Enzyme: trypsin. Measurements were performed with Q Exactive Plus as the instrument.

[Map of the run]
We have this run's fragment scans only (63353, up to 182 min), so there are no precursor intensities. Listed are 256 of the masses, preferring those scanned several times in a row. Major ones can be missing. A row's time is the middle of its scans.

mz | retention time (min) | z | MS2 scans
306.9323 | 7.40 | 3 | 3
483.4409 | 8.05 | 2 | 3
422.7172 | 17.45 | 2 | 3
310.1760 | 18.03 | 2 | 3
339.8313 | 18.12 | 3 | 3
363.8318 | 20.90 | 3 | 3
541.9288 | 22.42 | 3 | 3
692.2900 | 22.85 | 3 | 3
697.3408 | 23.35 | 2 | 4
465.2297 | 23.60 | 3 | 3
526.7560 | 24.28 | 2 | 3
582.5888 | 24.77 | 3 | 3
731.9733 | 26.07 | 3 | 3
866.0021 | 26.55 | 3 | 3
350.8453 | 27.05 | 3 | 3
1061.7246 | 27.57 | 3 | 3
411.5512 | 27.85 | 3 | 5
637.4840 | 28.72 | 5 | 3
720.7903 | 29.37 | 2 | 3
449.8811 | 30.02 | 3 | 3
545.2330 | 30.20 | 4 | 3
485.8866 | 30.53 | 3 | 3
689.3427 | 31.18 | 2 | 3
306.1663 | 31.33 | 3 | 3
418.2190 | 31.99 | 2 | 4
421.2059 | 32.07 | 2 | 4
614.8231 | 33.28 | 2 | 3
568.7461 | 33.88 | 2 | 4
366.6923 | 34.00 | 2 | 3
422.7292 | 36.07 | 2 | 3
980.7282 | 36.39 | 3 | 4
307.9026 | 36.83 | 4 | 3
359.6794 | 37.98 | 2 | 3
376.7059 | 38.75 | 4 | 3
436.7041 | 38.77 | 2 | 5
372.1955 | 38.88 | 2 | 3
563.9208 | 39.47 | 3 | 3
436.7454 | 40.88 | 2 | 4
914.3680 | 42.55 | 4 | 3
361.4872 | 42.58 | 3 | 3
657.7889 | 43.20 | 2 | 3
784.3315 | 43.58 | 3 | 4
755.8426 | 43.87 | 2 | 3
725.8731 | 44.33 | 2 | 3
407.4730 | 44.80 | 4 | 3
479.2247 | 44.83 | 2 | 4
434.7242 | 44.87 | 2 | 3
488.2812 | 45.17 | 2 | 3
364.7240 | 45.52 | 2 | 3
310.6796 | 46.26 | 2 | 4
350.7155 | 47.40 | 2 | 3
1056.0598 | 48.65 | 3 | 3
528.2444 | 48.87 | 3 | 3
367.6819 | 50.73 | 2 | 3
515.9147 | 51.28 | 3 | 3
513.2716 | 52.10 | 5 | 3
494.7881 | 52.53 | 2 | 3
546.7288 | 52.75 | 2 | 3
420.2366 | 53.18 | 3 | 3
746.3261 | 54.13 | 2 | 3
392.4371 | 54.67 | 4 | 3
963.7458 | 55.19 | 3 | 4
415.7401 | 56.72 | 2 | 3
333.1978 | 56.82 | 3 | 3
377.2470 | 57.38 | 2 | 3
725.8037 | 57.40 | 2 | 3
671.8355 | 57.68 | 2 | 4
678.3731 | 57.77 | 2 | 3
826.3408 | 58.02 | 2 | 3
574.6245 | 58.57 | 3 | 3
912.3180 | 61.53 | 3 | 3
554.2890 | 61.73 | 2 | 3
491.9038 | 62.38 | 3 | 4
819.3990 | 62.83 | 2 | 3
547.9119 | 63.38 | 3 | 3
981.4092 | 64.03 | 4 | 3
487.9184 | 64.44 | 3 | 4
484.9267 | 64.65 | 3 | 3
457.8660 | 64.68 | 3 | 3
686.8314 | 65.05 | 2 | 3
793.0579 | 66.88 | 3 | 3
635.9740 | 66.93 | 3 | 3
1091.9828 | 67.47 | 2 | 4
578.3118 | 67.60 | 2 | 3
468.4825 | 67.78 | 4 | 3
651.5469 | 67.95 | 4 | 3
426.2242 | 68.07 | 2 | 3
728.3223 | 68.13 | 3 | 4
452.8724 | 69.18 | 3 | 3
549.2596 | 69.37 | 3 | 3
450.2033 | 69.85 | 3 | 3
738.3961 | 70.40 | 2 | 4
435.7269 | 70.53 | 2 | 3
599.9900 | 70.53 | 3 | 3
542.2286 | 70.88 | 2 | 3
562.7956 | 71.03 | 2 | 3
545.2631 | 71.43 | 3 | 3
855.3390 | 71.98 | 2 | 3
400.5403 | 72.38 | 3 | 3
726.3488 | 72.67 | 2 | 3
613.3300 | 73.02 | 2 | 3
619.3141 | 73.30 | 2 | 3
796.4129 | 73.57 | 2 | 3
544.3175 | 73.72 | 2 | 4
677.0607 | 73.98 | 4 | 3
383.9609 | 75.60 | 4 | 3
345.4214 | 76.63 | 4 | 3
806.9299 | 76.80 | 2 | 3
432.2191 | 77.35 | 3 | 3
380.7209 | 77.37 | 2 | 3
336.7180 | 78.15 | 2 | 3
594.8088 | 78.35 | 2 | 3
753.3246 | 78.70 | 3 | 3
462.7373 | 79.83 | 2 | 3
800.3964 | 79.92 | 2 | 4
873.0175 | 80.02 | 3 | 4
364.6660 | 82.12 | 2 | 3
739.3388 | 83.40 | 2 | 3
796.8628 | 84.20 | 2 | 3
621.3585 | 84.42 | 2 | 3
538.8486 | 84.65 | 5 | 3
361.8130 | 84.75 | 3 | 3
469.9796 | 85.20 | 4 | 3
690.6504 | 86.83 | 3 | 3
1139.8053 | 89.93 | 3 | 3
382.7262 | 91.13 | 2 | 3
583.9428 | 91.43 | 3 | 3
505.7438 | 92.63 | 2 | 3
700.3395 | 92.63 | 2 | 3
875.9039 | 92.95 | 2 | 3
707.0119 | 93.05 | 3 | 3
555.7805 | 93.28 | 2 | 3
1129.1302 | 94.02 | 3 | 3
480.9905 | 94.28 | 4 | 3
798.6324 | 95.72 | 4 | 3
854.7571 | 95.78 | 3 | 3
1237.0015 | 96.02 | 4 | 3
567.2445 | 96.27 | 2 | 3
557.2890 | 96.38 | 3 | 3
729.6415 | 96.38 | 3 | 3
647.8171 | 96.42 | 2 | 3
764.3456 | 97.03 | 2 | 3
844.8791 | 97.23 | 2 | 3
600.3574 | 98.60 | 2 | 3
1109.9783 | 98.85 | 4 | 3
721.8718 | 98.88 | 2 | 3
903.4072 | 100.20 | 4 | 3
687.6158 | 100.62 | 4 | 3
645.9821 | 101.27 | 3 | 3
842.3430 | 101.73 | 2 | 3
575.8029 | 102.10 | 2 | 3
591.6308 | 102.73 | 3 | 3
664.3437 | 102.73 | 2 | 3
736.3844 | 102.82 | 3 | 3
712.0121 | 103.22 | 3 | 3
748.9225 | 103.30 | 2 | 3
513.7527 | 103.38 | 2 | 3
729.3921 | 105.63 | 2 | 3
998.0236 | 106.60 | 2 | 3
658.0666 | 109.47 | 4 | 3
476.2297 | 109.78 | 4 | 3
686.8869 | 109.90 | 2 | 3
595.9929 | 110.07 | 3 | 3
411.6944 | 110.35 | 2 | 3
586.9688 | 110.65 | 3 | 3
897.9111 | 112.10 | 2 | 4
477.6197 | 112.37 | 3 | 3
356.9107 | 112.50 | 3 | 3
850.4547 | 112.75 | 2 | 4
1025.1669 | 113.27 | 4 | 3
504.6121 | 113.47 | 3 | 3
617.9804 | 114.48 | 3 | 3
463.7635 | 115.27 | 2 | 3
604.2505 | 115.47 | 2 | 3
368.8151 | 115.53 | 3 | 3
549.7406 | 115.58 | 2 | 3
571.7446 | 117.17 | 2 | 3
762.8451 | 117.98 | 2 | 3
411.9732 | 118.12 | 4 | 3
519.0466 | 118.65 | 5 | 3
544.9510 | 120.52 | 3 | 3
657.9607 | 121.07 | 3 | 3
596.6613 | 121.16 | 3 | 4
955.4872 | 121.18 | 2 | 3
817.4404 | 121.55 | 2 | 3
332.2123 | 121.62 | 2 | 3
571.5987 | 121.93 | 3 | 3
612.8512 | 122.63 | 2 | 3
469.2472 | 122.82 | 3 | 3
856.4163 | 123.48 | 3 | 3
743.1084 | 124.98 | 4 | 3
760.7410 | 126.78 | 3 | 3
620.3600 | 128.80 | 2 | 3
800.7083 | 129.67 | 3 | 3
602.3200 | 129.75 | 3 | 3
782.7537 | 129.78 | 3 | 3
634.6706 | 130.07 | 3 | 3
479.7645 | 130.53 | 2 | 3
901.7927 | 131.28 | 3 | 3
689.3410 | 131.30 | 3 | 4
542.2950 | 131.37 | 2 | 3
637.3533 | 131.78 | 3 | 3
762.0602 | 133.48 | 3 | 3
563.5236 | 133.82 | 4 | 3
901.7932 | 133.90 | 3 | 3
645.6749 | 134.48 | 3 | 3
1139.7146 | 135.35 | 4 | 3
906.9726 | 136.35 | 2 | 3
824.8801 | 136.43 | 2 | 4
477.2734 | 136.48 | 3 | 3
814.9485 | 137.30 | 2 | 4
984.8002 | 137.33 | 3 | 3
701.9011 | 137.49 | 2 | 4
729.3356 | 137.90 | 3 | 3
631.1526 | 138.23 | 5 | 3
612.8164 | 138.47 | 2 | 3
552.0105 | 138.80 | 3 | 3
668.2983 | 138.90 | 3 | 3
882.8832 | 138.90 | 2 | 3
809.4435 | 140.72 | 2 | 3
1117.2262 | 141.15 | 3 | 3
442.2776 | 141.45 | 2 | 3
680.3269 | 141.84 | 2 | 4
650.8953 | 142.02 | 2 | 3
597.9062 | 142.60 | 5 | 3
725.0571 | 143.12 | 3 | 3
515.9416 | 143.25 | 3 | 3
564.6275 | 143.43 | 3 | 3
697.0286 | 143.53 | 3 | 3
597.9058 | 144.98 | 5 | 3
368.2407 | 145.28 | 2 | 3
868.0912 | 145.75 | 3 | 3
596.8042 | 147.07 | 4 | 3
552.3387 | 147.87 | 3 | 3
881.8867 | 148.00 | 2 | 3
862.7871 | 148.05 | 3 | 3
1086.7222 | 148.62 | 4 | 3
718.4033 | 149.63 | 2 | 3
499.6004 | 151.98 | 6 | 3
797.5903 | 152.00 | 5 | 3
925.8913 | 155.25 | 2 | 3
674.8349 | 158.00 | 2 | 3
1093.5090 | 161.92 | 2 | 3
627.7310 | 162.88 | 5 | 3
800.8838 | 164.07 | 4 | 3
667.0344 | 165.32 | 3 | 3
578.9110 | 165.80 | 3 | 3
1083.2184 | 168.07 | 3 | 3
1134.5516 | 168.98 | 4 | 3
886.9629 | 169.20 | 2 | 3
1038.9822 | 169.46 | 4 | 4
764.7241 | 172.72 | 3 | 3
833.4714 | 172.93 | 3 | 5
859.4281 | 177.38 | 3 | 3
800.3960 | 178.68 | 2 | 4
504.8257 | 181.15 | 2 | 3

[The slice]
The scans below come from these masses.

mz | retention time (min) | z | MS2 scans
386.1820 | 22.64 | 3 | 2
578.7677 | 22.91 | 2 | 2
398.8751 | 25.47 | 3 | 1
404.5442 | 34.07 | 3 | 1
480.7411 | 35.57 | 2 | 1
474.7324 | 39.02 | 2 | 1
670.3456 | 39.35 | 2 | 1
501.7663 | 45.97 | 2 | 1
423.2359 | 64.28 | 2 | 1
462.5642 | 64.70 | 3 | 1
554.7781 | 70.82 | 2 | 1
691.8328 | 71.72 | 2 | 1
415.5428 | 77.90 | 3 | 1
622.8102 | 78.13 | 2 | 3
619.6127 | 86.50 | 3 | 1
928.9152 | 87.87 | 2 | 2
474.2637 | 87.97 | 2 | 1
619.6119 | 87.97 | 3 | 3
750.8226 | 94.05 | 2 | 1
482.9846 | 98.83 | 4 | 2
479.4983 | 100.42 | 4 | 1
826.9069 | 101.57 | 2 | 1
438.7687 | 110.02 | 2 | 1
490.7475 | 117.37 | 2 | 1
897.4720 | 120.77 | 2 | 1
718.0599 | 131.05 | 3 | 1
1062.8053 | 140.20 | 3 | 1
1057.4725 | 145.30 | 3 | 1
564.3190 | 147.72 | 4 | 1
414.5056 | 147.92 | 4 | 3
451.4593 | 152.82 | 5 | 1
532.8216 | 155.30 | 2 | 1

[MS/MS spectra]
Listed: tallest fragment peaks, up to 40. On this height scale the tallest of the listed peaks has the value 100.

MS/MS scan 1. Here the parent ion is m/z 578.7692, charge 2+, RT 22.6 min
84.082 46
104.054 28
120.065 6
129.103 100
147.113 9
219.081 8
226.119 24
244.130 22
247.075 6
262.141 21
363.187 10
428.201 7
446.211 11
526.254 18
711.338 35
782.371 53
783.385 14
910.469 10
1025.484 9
Call: MDKAGQYTDK
Confidence in the match: 99%
Interpreted peaks: 84.082 Imm-K-NH3; 104.054 Imm-M; 129.103 y1-H2O; 147.113 y1; 219.081 a2; 244.130 y2-H2O; 247.075 b2; 262.141 y2; 363.187 y3; 428.201 b4-H2O; 446.211 b4; 526.254 y4; 711.338 y6; 782.371 y7; 910.469 y8; 1025.484 y9

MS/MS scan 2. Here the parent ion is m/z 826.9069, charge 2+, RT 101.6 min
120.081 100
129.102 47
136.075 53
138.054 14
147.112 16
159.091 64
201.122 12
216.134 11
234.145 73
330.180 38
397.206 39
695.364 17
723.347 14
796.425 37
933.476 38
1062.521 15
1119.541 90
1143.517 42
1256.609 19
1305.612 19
Call: LSFWGEHTGQLYSK
Confidence in the match: 99%
Interpreted peaks: 120.081 Imm-F; 129.102 y1-H2O; 136.075 Imm-Y; 147.112 y1; 159.091 Imm-W; 201.122 b2; 216.134 y2-H2O; 234.145 y2; 330.180 b3-H2O; 397.206 y3; 695.364 y6; 796.425 y7; 933.476 y8; 1062.521 y9; 1119.541 y10; 1143.517 b10; 1256.609 b11; 1305.612 y11

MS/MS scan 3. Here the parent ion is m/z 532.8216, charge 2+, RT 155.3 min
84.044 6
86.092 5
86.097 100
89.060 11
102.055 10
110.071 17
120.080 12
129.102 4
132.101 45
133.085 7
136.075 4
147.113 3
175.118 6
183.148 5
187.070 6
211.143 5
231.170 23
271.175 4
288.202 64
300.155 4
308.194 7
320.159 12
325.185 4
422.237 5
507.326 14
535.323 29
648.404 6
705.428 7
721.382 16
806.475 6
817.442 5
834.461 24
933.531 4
Call: LPPLNIGEVL
Confidence in the match: 99%
Interpreted peaks: 84.044 Imm-E-H2O; 86.097 Imm-L/I; 102.055 Imm-E; 132.101 y1; 183.148 a2; 187.070 int(GE); 211.143 b2; 231.170 y2; 300.155 int(IGE); 308.194 b3; 325.185 int(PLN); 422.237 int(PPLN); 507.326 a5; 535.323 b5; 648.404 b6; 705.428 b7; 806.475 a8; 817.442 b8-NH3; 834.461 b8; 933.531 b9

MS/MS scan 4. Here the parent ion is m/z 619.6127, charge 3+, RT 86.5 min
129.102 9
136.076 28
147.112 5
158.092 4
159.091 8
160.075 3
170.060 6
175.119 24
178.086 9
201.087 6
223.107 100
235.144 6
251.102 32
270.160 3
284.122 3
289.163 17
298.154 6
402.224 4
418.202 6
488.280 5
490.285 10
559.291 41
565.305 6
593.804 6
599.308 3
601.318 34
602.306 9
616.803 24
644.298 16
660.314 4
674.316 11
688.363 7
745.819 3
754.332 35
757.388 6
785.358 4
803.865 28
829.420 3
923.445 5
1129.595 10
Call: SYVC(cam)DDGFRIPEENR
Confidence in the match: 99%
Interpreted peaks: 136.076 Imm-Y; 158.092 y1-NH3; 175.119 y1; 223.107 a2; 251.102 b2; 289.163 y2; 418.202 y3; 559.291 y9++; 616.803 y10++; 644.298 y5; 674.316 y11++; 745.819 y12-NH3++; 754.332 y12++; 757.388 y6; 803.865 y13++

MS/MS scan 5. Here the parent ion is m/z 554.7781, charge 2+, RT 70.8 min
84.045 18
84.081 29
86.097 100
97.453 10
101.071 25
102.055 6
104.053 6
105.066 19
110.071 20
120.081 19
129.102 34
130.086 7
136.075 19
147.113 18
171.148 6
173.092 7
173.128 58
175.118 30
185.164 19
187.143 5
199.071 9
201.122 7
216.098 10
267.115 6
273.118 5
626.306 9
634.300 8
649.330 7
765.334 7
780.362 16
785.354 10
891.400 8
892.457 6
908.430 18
Call: TVQMIMETR
Confidence in the match: 98%
Interpreted peaks: 84.045 Imm-E-H2O; 86.097 Imm-L/I; 101.071 Imm-Q; 102.055 Imm-E; 104.053 Imm-M; 173.128 a2; 175.118 y1; 201.122 b2; 649.330 y5; 780.362 y6; 891.400 y7-NH3; 908.430 y7

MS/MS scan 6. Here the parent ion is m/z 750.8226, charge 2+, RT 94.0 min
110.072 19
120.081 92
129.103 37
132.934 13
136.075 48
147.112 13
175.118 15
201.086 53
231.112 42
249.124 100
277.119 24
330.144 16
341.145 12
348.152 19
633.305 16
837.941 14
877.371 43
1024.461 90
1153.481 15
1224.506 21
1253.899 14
Call: EFAEFDEEDIEK
Confidence in the match: 99%
Interpreted peaks: 120.081 Imm-F; 129.103 y1-H2O; 147.112 y1; 201.086 int(AE); 249.124 a2; 277.119 b2; 330.144 b3-H2O; 348.152 b3; 633.305 y5; 877.371 y7; 1153.481 y9; 1224.506 y10

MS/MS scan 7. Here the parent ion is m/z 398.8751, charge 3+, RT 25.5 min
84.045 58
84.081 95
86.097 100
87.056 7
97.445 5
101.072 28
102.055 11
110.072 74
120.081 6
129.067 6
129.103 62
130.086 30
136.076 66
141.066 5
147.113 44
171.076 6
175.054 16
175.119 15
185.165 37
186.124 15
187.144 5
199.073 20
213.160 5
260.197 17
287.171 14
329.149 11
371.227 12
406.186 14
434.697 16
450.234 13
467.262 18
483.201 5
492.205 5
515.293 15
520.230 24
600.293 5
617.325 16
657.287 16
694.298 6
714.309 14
Call: KGTYQNNELK
Confidence in the match: 99%
Interpreted peaks: 84.045 Imm-E-H2O; 84.081 Imm-K-NH3; 86.097 Imm-L/I; 87.056 Imm-N; 101.072 Imm-Q; 102.055 Imm-E; 129.103 y1-H2O; 130.086 y1-NH3; 136.076 Imm-Y; 147.113 y1; 186.124 b2; 260.197 y2; 287.171 b3; 371.227 y3-H2O; 450.234 b4; 600.293 y5-NH3; 617.325 y5

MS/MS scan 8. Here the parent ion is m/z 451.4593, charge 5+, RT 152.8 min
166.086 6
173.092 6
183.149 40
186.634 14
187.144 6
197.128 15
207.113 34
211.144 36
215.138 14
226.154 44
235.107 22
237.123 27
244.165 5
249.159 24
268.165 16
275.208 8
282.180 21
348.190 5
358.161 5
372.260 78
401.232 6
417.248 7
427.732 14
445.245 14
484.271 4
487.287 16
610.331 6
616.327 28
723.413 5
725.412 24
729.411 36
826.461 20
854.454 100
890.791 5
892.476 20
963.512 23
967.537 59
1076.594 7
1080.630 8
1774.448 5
Call: MLRPLNELLPLAYIEDPKK
Confidence in the match: 99%
Interpreted peaks: 183.149 int(PL-CO); 186.634 y3++; 207.113 int(AY-CO); 211.144 int(PL); 226.154 int(PK); 235.107 int(AY); 275.208 y2; 282.180 int(PLA); 348.190 int(LAY); 358.161 int(IED); 372.260 y3; 401.232 b3; 427.732 b7++; 445.245 int(PLAY); 484.271 b8++; 487.287 y4; 616.327 y5; 725.412 b6; 729.411 y6; 826.461 a7; 854.454 b7; 892.476 y7; 963.512 y8; 967.537 b8; 1076.594 y9; 1080.630 b9

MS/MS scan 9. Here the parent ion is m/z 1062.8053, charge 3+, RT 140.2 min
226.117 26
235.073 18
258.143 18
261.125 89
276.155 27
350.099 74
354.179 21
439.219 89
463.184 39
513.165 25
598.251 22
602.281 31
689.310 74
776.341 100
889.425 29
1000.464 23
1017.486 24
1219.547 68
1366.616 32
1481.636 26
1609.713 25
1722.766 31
Call: IM(ox)SDYPQQFHSNLQDFSDQLSSYYEK
Confidence in the match: 99%
Interpreted peaks: 226.117 int(PQ); 235.073 int(M(ox)S); 258.143 y2-H2O; 261.125 b2; 276.155 y2; 350.099 int(M(ox)SD); 354.179 int(PQQ); 439.219 y3; 463.184 b4; 513.165 int(M(ox)SDY); 602.281 y4; 689.310 y5; 776.341 y6; 889.425 y7; 1000.464 y8-NH3; 1017.486 y8; 1219.547 y10; 1366.616 y11; 1481.636 y12; 1609.713 y13; 1722.766 y14

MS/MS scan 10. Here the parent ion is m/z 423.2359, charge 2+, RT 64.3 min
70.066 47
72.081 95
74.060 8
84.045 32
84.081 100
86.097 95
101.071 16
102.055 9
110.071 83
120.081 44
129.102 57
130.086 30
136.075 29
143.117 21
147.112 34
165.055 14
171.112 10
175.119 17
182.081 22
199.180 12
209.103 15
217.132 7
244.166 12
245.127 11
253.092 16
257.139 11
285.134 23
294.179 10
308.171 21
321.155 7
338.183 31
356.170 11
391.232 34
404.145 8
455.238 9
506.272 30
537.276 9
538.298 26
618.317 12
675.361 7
Call: VAHFPFK
Confidence in the match: 99%
Interpreted peaks: 70.066 Imm-P; 72.081 Imm-V; 84.081 Imm-K-NH3; 110.071 Imm-H; 120.081 Imm-F; 129.102 y1-H2O; 130.086 y1-NH3; 143.117 a2; 147.112 y1; 171.112 b2; 209.103 int(AH); 217.132 int(FP-CO); 245.127 int(FP); 257.139 int(HF-CO); 285.134 int(HF); 294.179 y2; 308.171 b3; 338.183 y5++; 356.170 int(AHF); 391.232 y3; 455.238 b4; 538.298 y4; 675.361 y5

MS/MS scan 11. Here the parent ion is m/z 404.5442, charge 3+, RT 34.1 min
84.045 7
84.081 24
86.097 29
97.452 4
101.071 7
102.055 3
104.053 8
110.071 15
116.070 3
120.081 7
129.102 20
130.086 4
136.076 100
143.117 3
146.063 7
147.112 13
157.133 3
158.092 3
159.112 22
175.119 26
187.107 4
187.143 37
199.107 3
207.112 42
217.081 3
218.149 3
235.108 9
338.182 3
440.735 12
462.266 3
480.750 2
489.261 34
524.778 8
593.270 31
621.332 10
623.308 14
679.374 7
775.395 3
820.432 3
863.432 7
Call: YAPTRPSTYR
Confidence in the match: 99%
Interpreted peaks: 136.076 Imm-Y; 158.092 y1-NH3; 175.119 y1; 199.107 int(PT); 207.112 a2; 235.108 b2; 338.182 y2; 440.735 y7++; 480.750 y8-NH3++; 489.261 y8++; 524.778 y9++; 623.308 y5; 863.432 y7-NH3

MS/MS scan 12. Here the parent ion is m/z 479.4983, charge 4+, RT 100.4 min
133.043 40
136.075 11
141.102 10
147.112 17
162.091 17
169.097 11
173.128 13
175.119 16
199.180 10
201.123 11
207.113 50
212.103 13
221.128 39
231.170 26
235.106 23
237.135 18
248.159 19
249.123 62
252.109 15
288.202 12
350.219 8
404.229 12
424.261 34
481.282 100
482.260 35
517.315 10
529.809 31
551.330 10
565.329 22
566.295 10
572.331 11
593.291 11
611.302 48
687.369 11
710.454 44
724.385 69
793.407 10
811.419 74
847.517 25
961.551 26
Call: VHLTDAEKSAVSC(cam)LWAK
Confidence in the match: 90%
Interpreted peaks: 133.043 Imm-C(cam); 147.112 y1; 201.123 y2-NH3; 237.135 b2; 350.219 b3; 404.229 y3; 517.315 y4; 566.295 b5; 611.302 b12-NH3++

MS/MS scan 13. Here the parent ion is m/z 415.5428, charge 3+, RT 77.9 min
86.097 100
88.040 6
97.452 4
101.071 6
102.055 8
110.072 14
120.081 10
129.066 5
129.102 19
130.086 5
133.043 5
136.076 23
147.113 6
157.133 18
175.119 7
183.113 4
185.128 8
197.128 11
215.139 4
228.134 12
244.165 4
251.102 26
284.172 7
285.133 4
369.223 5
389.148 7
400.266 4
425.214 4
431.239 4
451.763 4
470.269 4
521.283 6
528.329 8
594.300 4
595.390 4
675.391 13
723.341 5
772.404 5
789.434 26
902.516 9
Call: C(cam)VEILC(cam)TPPR
Confidence in the match: 90%
Interpreted peaks: 86.097 Imm-L/I; 102.055 Imm-E; 133.043 a1; 175.119 y1; 369.223 y3; 389.148 b3; 470.269 y4

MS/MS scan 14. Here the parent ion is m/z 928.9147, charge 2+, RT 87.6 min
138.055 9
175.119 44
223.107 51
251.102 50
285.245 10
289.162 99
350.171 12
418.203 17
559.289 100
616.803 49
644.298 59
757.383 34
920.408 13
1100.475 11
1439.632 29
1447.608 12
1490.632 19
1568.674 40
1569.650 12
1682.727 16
Same neutral mass as scan 4, at another charge. The peaks in common include scan 4's b2, y1, y2, y3, y5, y6, y9++ and y10++.
Call: SYVC(cam)DDGFRIPEENR
Confidence in the match: 99%
Interpreted peaks: 175.119 y1; 223.107 a2; 251.102 b2; 289.162 y2; 350.171 b3; 418.203 y3; 559.289 y9++; 616.803 y10++; 644.298 y5; 757.383 y6; 920.408 parent-NH3++; 1439.632 b12; 1490.632 y12-NH3; 1568.674 b13; 1682.727 b14

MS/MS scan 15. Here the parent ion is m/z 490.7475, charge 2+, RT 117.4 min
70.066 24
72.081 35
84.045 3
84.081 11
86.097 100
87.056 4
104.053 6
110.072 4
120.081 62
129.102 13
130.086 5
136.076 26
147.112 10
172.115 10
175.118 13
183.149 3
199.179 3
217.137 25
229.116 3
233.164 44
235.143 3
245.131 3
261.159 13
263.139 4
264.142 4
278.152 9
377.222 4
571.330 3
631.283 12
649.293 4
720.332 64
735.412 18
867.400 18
Call: IFQMEANK
Confidence in the match: 98%
Interpreted peaks: 84.045 Imm-E-H2O; 84.081 Imm-K-NH3; 86.097 Imm-L/I; 87.056 Imm-N; 104.053 Imm-M; 120.081 Imm-F; 129.102 y1-H2O; 130.086 y1-NH3; 147.112 y1; 233.164 a2; 261.159 b2; 631.283 b5-H2O; 649.293 b5; 720.332 b6; 867.400 y7

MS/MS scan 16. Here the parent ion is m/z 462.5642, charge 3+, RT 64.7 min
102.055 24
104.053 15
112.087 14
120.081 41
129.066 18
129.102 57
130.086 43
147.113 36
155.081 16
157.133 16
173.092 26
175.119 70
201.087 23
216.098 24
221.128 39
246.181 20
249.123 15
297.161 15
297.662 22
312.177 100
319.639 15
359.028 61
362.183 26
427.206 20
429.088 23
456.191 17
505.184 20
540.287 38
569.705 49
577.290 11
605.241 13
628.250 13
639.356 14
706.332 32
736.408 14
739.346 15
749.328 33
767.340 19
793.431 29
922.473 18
Call: TNTFEGPVLDHR
Confidence in the match: 99%
Interpreted peaks: 102.055 Imm-E; 112.087 Imm-R-NH3; 120.081 Imm-F; 175.119 y1; 216.098 b2; 312.177 y2; 427.206 y3; 540.287 y4; 577.290 y10-NH3++; 639.356 y5; 736.408 y6; 793.431 y7; 922.473 y8

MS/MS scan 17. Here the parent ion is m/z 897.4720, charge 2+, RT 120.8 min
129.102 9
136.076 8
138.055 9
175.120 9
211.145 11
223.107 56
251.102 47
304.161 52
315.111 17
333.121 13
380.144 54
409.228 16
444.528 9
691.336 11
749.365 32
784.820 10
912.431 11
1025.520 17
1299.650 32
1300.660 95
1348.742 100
Call: MSNIPLLLYPQDHPR
Confidence in the match: 99%
Interpreted peaks: 136.076 Imm-Y; 175.120 y1; 315.111 b3-H2O; 333.121 b3; 409.228 y3; 749.365 y6; 912.431 y7; 1025.520 y8; 1348.742 y11

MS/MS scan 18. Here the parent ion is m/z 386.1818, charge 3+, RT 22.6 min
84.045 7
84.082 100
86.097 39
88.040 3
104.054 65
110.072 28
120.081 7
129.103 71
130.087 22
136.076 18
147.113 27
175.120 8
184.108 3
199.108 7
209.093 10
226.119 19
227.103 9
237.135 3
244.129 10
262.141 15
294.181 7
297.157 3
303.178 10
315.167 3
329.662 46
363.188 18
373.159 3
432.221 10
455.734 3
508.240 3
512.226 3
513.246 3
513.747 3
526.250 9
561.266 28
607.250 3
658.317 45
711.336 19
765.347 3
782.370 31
The same neutral mass as scan 1, at another charge and at about the same time. Recurring here: scan 1's y1, y2, y3, y4, y6 and y7.
Call: MDKAGQYTDK
Confidence in the match: 99%
Interpreted peaks: 84.045 Imm-Q-NH3; 84.082 Imm-K-NH3; 88.040 Imm-D; 104.054 Imm-M; 129.103 y1-H2O; 130.087 y1-NH3; 136.076 Imm-Y; 147.113 y1; 244.129 y2-H2O; 262.141 y2; 315.167 int(DKA); 363.188 y3; 455.734 y8++; 508.240 y4-H2O; 513.246 y9++; 513.747 y9++ 13C; 526.250 y4; 711.336 y6; 765.347 y7-NH3; 782.370 y7

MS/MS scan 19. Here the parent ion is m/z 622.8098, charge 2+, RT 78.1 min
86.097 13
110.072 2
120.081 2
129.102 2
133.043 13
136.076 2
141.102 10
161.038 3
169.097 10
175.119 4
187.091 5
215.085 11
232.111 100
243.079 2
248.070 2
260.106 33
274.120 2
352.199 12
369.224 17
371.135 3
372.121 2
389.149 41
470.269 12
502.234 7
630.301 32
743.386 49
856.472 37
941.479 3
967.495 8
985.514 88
The same neutral mass as scan 13, at another charge and at about the same time. Shared peaks include scan 13's b3, y1, y3 and y4.
Call: C(cam)VEILC(cam)TPPR
Confidence in the match: 99%
Interpreted peaks: 86.097 Imm-L/I; 133.043 a1; 175.119 y1; 232.111 a2; 260.106 b2; 274.120 int(LC(cam)); 352.199 y3-NH3; 369.224 y3; 371.135 b3-H2O; 389.149 b3; 470.269 y4; 502.234 b4; 630.301 y5; 743.386 y6; 856.472 y7; 967.495 y8-H2O; 985.514 y8

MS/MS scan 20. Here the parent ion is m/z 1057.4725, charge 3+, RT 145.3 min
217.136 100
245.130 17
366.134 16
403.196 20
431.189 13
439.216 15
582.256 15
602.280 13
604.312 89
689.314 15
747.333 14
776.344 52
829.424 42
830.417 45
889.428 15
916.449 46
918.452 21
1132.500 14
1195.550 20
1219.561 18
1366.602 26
Against scan 9, this peptide measures about 16.00 Da lighter. The peaks in common include scan 9's y3, y4, y5, y6, y7, y10 and y11. Shifted by that mass: that scan's b2 to 245.130.
Call: IMSDYPQQFHSNLQDFSDQLSSYYEK
Confidence in the match: 90%
Interpreted peaks: 217.136 a2; 245.130 b2; 439.216 y3; 602.280 y4; 689.314 y5; 776.344 y6; 889.428 y7; 1132.500 y9; 1219.561 y10; 1366.602 y11

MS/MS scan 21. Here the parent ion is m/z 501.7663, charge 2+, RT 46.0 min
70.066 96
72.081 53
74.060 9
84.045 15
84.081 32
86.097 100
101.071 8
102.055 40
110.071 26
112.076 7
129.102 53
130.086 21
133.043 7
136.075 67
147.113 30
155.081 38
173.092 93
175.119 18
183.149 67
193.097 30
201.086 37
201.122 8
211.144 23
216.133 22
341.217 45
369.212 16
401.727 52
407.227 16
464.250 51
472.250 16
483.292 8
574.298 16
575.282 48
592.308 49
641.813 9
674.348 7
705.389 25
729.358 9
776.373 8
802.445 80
Call: AEPIQGPYK
Confidence in the match: 99%
Interpreted peaks: 70.066 Imm-P; 84.045 Imm-E-H2O; 84.081 Imm-K-NH3; 86.097 Imm-L/I; 101.071 Imm-Q; 102.055 Imm-E; 129.102 y1-H2O; 130.086 y1-NH3; 136.075 Imm-Y; 147.113 y1; 155.081 int(GP); 173.092 a2; 183.149 int(PI-CO); 201.086 b2; 211.144 int(PI); 401.727 y7++; 407.227 y3; 464.250 y4; 575.282 y5-NH3; 592.308 y5; 705.389 y6; 802.445 y7

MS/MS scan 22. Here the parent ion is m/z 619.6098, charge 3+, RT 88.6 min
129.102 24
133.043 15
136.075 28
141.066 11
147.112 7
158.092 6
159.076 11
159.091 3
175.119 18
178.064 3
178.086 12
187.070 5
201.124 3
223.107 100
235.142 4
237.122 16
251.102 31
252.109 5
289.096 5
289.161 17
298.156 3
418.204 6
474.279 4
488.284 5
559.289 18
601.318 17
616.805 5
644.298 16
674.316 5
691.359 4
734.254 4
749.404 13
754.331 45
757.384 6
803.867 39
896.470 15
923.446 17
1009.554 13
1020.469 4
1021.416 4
Same neutral mass as scan 14, in a different charge state. Recurring here: scan 14's b2, y1, y2, y3, y5, y6, y9++ and y10++.
Call: SYVC(cam)DDGFRIPEENR
Confidence in the match: 99%
Interpreted peaks: 133.043 Imm-C(cam); 136.075 Imm-Y; 158.092 y1-NH3; 175.119 y1; 223.107 a2; 251.102 b2; 289.161 y2; 418.204 y3; 474.279 int(GFRI); 559.289 y9++; 616.805 y10++; 644.298 y5; 674.316 y11++; 754.331 y12++; 757.384 y6; 803.867 y13++

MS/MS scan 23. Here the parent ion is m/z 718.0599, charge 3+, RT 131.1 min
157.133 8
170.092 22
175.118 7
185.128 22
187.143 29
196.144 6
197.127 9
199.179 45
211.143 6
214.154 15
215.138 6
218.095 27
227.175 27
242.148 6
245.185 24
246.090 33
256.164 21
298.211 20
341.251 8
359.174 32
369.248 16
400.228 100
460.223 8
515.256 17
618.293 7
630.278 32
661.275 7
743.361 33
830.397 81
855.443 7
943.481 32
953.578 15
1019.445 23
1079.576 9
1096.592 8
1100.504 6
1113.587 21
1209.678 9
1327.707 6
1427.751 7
Call: QLSGPDKVTIGLLSLDDPQR
Confidence in the match: 99%
Interpreted peaks: 175.118 y1; 187.143 int(TI-CO); 197.127 int(TI-H2O); 199.179 int(LL-CO); 214.154 a2; 215.138 int(TI); 227.175 int(LL); 242.148 b2; 400.228 y3; 515.256 y4; 630.278 y5; 743.361 y6; 830.397 y7; 943.481 y8; 1079.576 b11-NH3; 1096.592 b11; 1113.587 y10; 1209.678 b12; 1327.707 y12

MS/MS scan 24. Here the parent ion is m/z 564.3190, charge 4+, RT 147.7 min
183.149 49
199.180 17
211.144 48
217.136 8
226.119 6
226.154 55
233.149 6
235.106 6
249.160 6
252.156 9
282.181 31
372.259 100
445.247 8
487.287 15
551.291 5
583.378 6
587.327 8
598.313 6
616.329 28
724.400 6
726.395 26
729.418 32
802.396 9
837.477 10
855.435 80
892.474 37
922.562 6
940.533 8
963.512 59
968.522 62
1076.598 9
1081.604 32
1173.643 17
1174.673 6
Compared with scan 8, the neutral mass is about 0.99 Da heavier. Recurring here: scan 8's y3, y4, y5, y6, y7, y8 and y9. Moved by the same mass: that scan's b6 to 726.395, b7 to 855.435, b8 to 968.522, b9 to 1081.604.
Call: MLRPLN(deam)ELLPLAYIEDPKK
Confidence in the match: 95%
Interpreted peaks: 183.149 int(PL-CO); 211.144 int(PL); 217.136 a2; 226.154 int(PK); 235.106 int(AY); 282.181 int(PLA); 372.259 y3; 445.247 int(PLAY); 487.287 y4; 587.327 y10++; 598.313 y5-H2O; 616.329 y5; 726.395 b6; 729.418 y6; 855.435 b7; 892.474 y7; 963.512 y8; 968.522 b8; 1076.598 y9; 1081.604 b9; 1173.643 y10

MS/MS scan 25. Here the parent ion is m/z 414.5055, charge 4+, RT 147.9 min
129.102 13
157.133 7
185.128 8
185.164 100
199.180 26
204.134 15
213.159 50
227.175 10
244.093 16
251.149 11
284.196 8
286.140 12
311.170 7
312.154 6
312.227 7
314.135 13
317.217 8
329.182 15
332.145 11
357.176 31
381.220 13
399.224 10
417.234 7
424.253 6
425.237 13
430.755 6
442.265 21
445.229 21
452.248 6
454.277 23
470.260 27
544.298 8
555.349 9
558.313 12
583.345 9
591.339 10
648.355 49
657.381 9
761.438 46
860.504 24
Call: LLGN(deam)AIVIVLGHHLGK
Confidence in the match: 98%
Interpreted peaks: 129.102 y1-H2O; 157.133 int(AI-CO); 185.128 int(AI); 185.164 int(IV-CO); 199.180 a2; 204.134 y2; 213.159 int(IV); 227.175 b2; 244.093 int(GN(deam)A); 251.149 int(HL); 284.196 b3; 286.140 int(LGN(deam)); 312.227 int(VIV); 317.217 y3; 332.145 int(GHH); 357.176 int(LGN(deam)A); 381.220 y7++; 399.224 b4; 430.755 y8++; 442.265 a5; 445.229 int(LGHH); 452.248 b5-H2O; 454.277 y4; 470.260 b5; 555.349 a6; 583.345 b6; 591.339 y5; 648.355 y6; 761.438 y7; 860.504 y8

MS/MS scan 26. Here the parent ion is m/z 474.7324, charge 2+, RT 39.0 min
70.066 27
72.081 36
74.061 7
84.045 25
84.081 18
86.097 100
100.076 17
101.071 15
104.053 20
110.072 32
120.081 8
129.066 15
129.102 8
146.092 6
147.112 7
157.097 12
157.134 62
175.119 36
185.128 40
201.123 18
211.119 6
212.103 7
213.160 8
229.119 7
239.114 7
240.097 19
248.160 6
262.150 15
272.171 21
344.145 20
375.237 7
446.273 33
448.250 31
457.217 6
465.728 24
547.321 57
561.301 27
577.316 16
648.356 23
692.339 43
Call: QQMDALSR
Confidence in the match: 99%
Interpreted peaks: 84.045 Imm-Q-NH3; 86.097 Imm-L/I; 101.071 a1; 104.053 Imm-M; 175.119 y1; 239.114 b2-H2O; 240.097 b2-NH3; 262.150 y2; 375.237 y3; 446.273 y4; 465.728 parent-H2O++; 561.301 y5; 692.339 y6

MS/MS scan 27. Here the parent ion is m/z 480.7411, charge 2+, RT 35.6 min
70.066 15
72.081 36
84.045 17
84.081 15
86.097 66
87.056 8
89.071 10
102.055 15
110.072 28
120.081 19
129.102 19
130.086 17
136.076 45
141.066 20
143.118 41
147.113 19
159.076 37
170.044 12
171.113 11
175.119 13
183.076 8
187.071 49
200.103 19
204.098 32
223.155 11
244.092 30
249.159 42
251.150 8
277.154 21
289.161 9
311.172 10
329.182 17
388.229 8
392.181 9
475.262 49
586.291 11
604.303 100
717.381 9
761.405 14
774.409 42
Call: GEGIESVNR
Confidence in the match: 99%
Interpreted peaks: 72.081 Imm-V; 84.045 Imm-E-H2O; 86.097 Imm-L/I; 87.056 Imm-N; 102.055 Imm-E; 143.118 int(GI-CO); 159.076 a2; 171.113 int(GI); 175.119 y1; 187.071 b2; 244.092 b3; 289.161 y2; 388.229 y3; 475.262 y4; 586.291 y5-H2O; 604.303 y5; 717.381 y6; 774.409 y7

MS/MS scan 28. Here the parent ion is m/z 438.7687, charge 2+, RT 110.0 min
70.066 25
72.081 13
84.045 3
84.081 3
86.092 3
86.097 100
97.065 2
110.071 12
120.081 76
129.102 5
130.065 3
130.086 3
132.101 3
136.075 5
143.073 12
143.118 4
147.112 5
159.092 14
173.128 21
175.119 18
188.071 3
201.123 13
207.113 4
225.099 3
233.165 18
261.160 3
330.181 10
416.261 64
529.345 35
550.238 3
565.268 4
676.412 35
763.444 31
Call: LSFIGALR
Confidence in the match: 95%
Interpreted peaks: 86.097 Imm-L/I; 120.081 Imm-F; 173.128 a2; 175.119 y1; 201.123 b2; 233.165 int(FI-CO); 261.160 int(FI); 330.181 b3-H2O; 416.261 y4; 529.345 y5; 676.412 y6; 763.444 y7

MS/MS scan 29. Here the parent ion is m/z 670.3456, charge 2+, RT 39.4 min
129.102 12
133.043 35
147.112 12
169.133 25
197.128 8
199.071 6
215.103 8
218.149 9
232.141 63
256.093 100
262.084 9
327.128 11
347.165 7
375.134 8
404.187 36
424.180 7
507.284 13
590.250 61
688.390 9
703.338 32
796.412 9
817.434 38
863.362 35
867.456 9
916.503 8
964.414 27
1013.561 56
Call: TN(-nh3)GAPVENKDIAK
Confidence in the match: 75%
Interpreted peaks: 129.102 y1-H2O; 147.112 y1; 169.133 int(PV-CO); 197.128 int(PV); 199.071 b2; 218.149 y2; 256.093 b3; 327.128 b4; 424.180 b5; 507.284 y9++; 688.390 y6; 817.434 y7; 916.503 y8; 1013.561 y9

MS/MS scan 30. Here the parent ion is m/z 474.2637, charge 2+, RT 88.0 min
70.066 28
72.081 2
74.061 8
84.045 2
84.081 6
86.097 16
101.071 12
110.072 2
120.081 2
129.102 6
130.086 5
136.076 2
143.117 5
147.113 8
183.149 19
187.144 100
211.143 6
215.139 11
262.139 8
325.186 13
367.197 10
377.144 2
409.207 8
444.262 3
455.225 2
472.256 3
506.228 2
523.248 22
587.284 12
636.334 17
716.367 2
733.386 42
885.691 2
Call: TLPLNFDK
Confidence in the match: 99%
Interpreted peaks: 70.066 Imm-P; 74.061 a1; 84.081 Imm-K-NH3; 86.097 Imm-L/I; 120.081 Imm-F; 129.102 y1-H2O; 130.086 y1-NH3; 147.113 y1; 183.149 int(LP-CO); 187.144 a2; 211.143 int(LP); 215.139 b2; 262.139 y2; 325.186 int(PLN); 367.197 y6++; 377.144 int(NFD); 409.207 y3; 472.256 int(PLNF); 506.228 y4-NH3; 523.248 y4; 587.284 int(PLNFD); 636.334 y5; 716.367 y6-NH3; 733.386 y6

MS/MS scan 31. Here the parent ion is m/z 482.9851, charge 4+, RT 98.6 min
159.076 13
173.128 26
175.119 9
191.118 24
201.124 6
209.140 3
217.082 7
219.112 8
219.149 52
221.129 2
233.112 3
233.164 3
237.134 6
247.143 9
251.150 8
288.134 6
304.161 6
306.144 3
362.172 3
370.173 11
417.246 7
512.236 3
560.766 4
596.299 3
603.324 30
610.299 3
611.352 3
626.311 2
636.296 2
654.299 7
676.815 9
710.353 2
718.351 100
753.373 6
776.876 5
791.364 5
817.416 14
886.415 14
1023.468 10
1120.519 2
Call: GTFASLSELHC(cam)DKLHVD
Confidence in the match: 99%
Interpreted peaks: 159.076 b2; 233.112 y2; 288.134 b3-H2O; 306.144 b3; 370.173 y3; 512.236 y8++; 611.352 y5; 676.815 y11++; 776.876 y13++; 886.415 y7; 1023.468 y8

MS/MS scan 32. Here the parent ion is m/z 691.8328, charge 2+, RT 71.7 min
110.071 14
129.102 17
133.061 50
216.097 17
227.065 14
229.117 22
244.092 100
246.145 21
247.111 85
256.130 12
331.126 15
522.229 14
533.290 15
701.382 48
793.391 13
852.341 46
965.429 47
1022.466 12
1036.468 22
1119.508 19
Call: DQSPASHEIATNL
Confidence in the match: 99%
Interpreted peaks: 110.071 Imm-H; 216.097 a2; 227.065 b2-NH3; 229.117 y2-NH3; 244.092 b2; 246.145 y2; 256.130 int(SPA); 331.126 b3; 522.229 int(PASHE); 852.341 b8; 965.429 b9; 1036.468 b10; 1119.508 b11-H2O

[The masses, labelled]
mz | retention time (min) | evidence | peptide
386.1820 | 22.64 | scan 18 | MDKAGQYTDK
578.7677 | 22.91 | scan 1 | MDKAGQYTDK
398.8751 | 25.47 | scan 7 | KGTYQNNELK
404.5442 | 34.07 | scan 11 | YAPTRPSTYR
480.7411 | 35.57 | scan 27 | GEGIESVNR
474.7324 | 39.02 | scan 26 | QQMDALSR
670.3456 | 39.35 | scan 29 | TN(-nh3)GAPVENKDIAK (uncertain)
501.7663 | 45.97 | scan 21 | AEPIQGPYK
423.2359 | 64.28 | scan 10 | VAHFPFK
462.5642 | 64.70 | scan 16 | TNTFEGPVLDHR
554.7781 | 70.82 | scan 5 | TVQMIMETR
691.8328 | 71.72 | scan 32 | DQSPASHEIATNL
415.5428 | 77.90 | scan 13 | C(cam)VEILC(cam)TPPR
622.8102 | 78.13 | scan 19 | C(cam)VEILC(cam)TPPR
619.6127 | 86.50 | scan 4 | SYVC(cam)DDGFRIPEENR
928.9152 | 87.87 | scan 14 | SYVC(cam)DDGFRIPEENR
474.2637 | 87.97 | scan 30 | TLPLNFDK
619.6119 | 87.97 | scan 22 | SYVC(cam)DDGFRIPEENR
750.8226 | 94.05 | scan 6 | EFAEFDEEDIEK
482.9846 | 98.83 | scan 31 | GTFASLSELHC(cam)DKLHVD
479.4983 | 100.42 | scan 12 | VHLTDAEKSAVSC(cam)LWAK
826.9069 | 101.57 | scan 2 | LSFWGEHTGQLYSK
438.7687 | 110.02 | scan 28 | LSFIGALR
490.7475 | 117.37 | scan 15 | IFQMEANK
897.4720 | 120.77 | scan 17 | MSNIPLLLYPQDHPR
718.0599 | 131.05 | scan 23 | QLSGPDKVTIGLLSLDDPQR
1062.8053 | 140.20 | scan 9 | IM(ox)SDYPQQFHSNLQDFSDQLSSYYEK
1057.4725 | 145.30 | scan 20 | IMSDYPQQFHSNLQDFSDQLSSYYEK
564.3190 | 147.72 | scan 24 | MLRPLN(deam)ELLPLAYIEDPKK
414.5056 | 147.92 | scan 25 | LLGN(deam)AIVIVLGHHLGK
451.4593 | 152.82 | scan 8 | MLRPLNELLPLAYIEDPKK
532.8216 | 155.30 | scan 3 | LPPLNIGEVL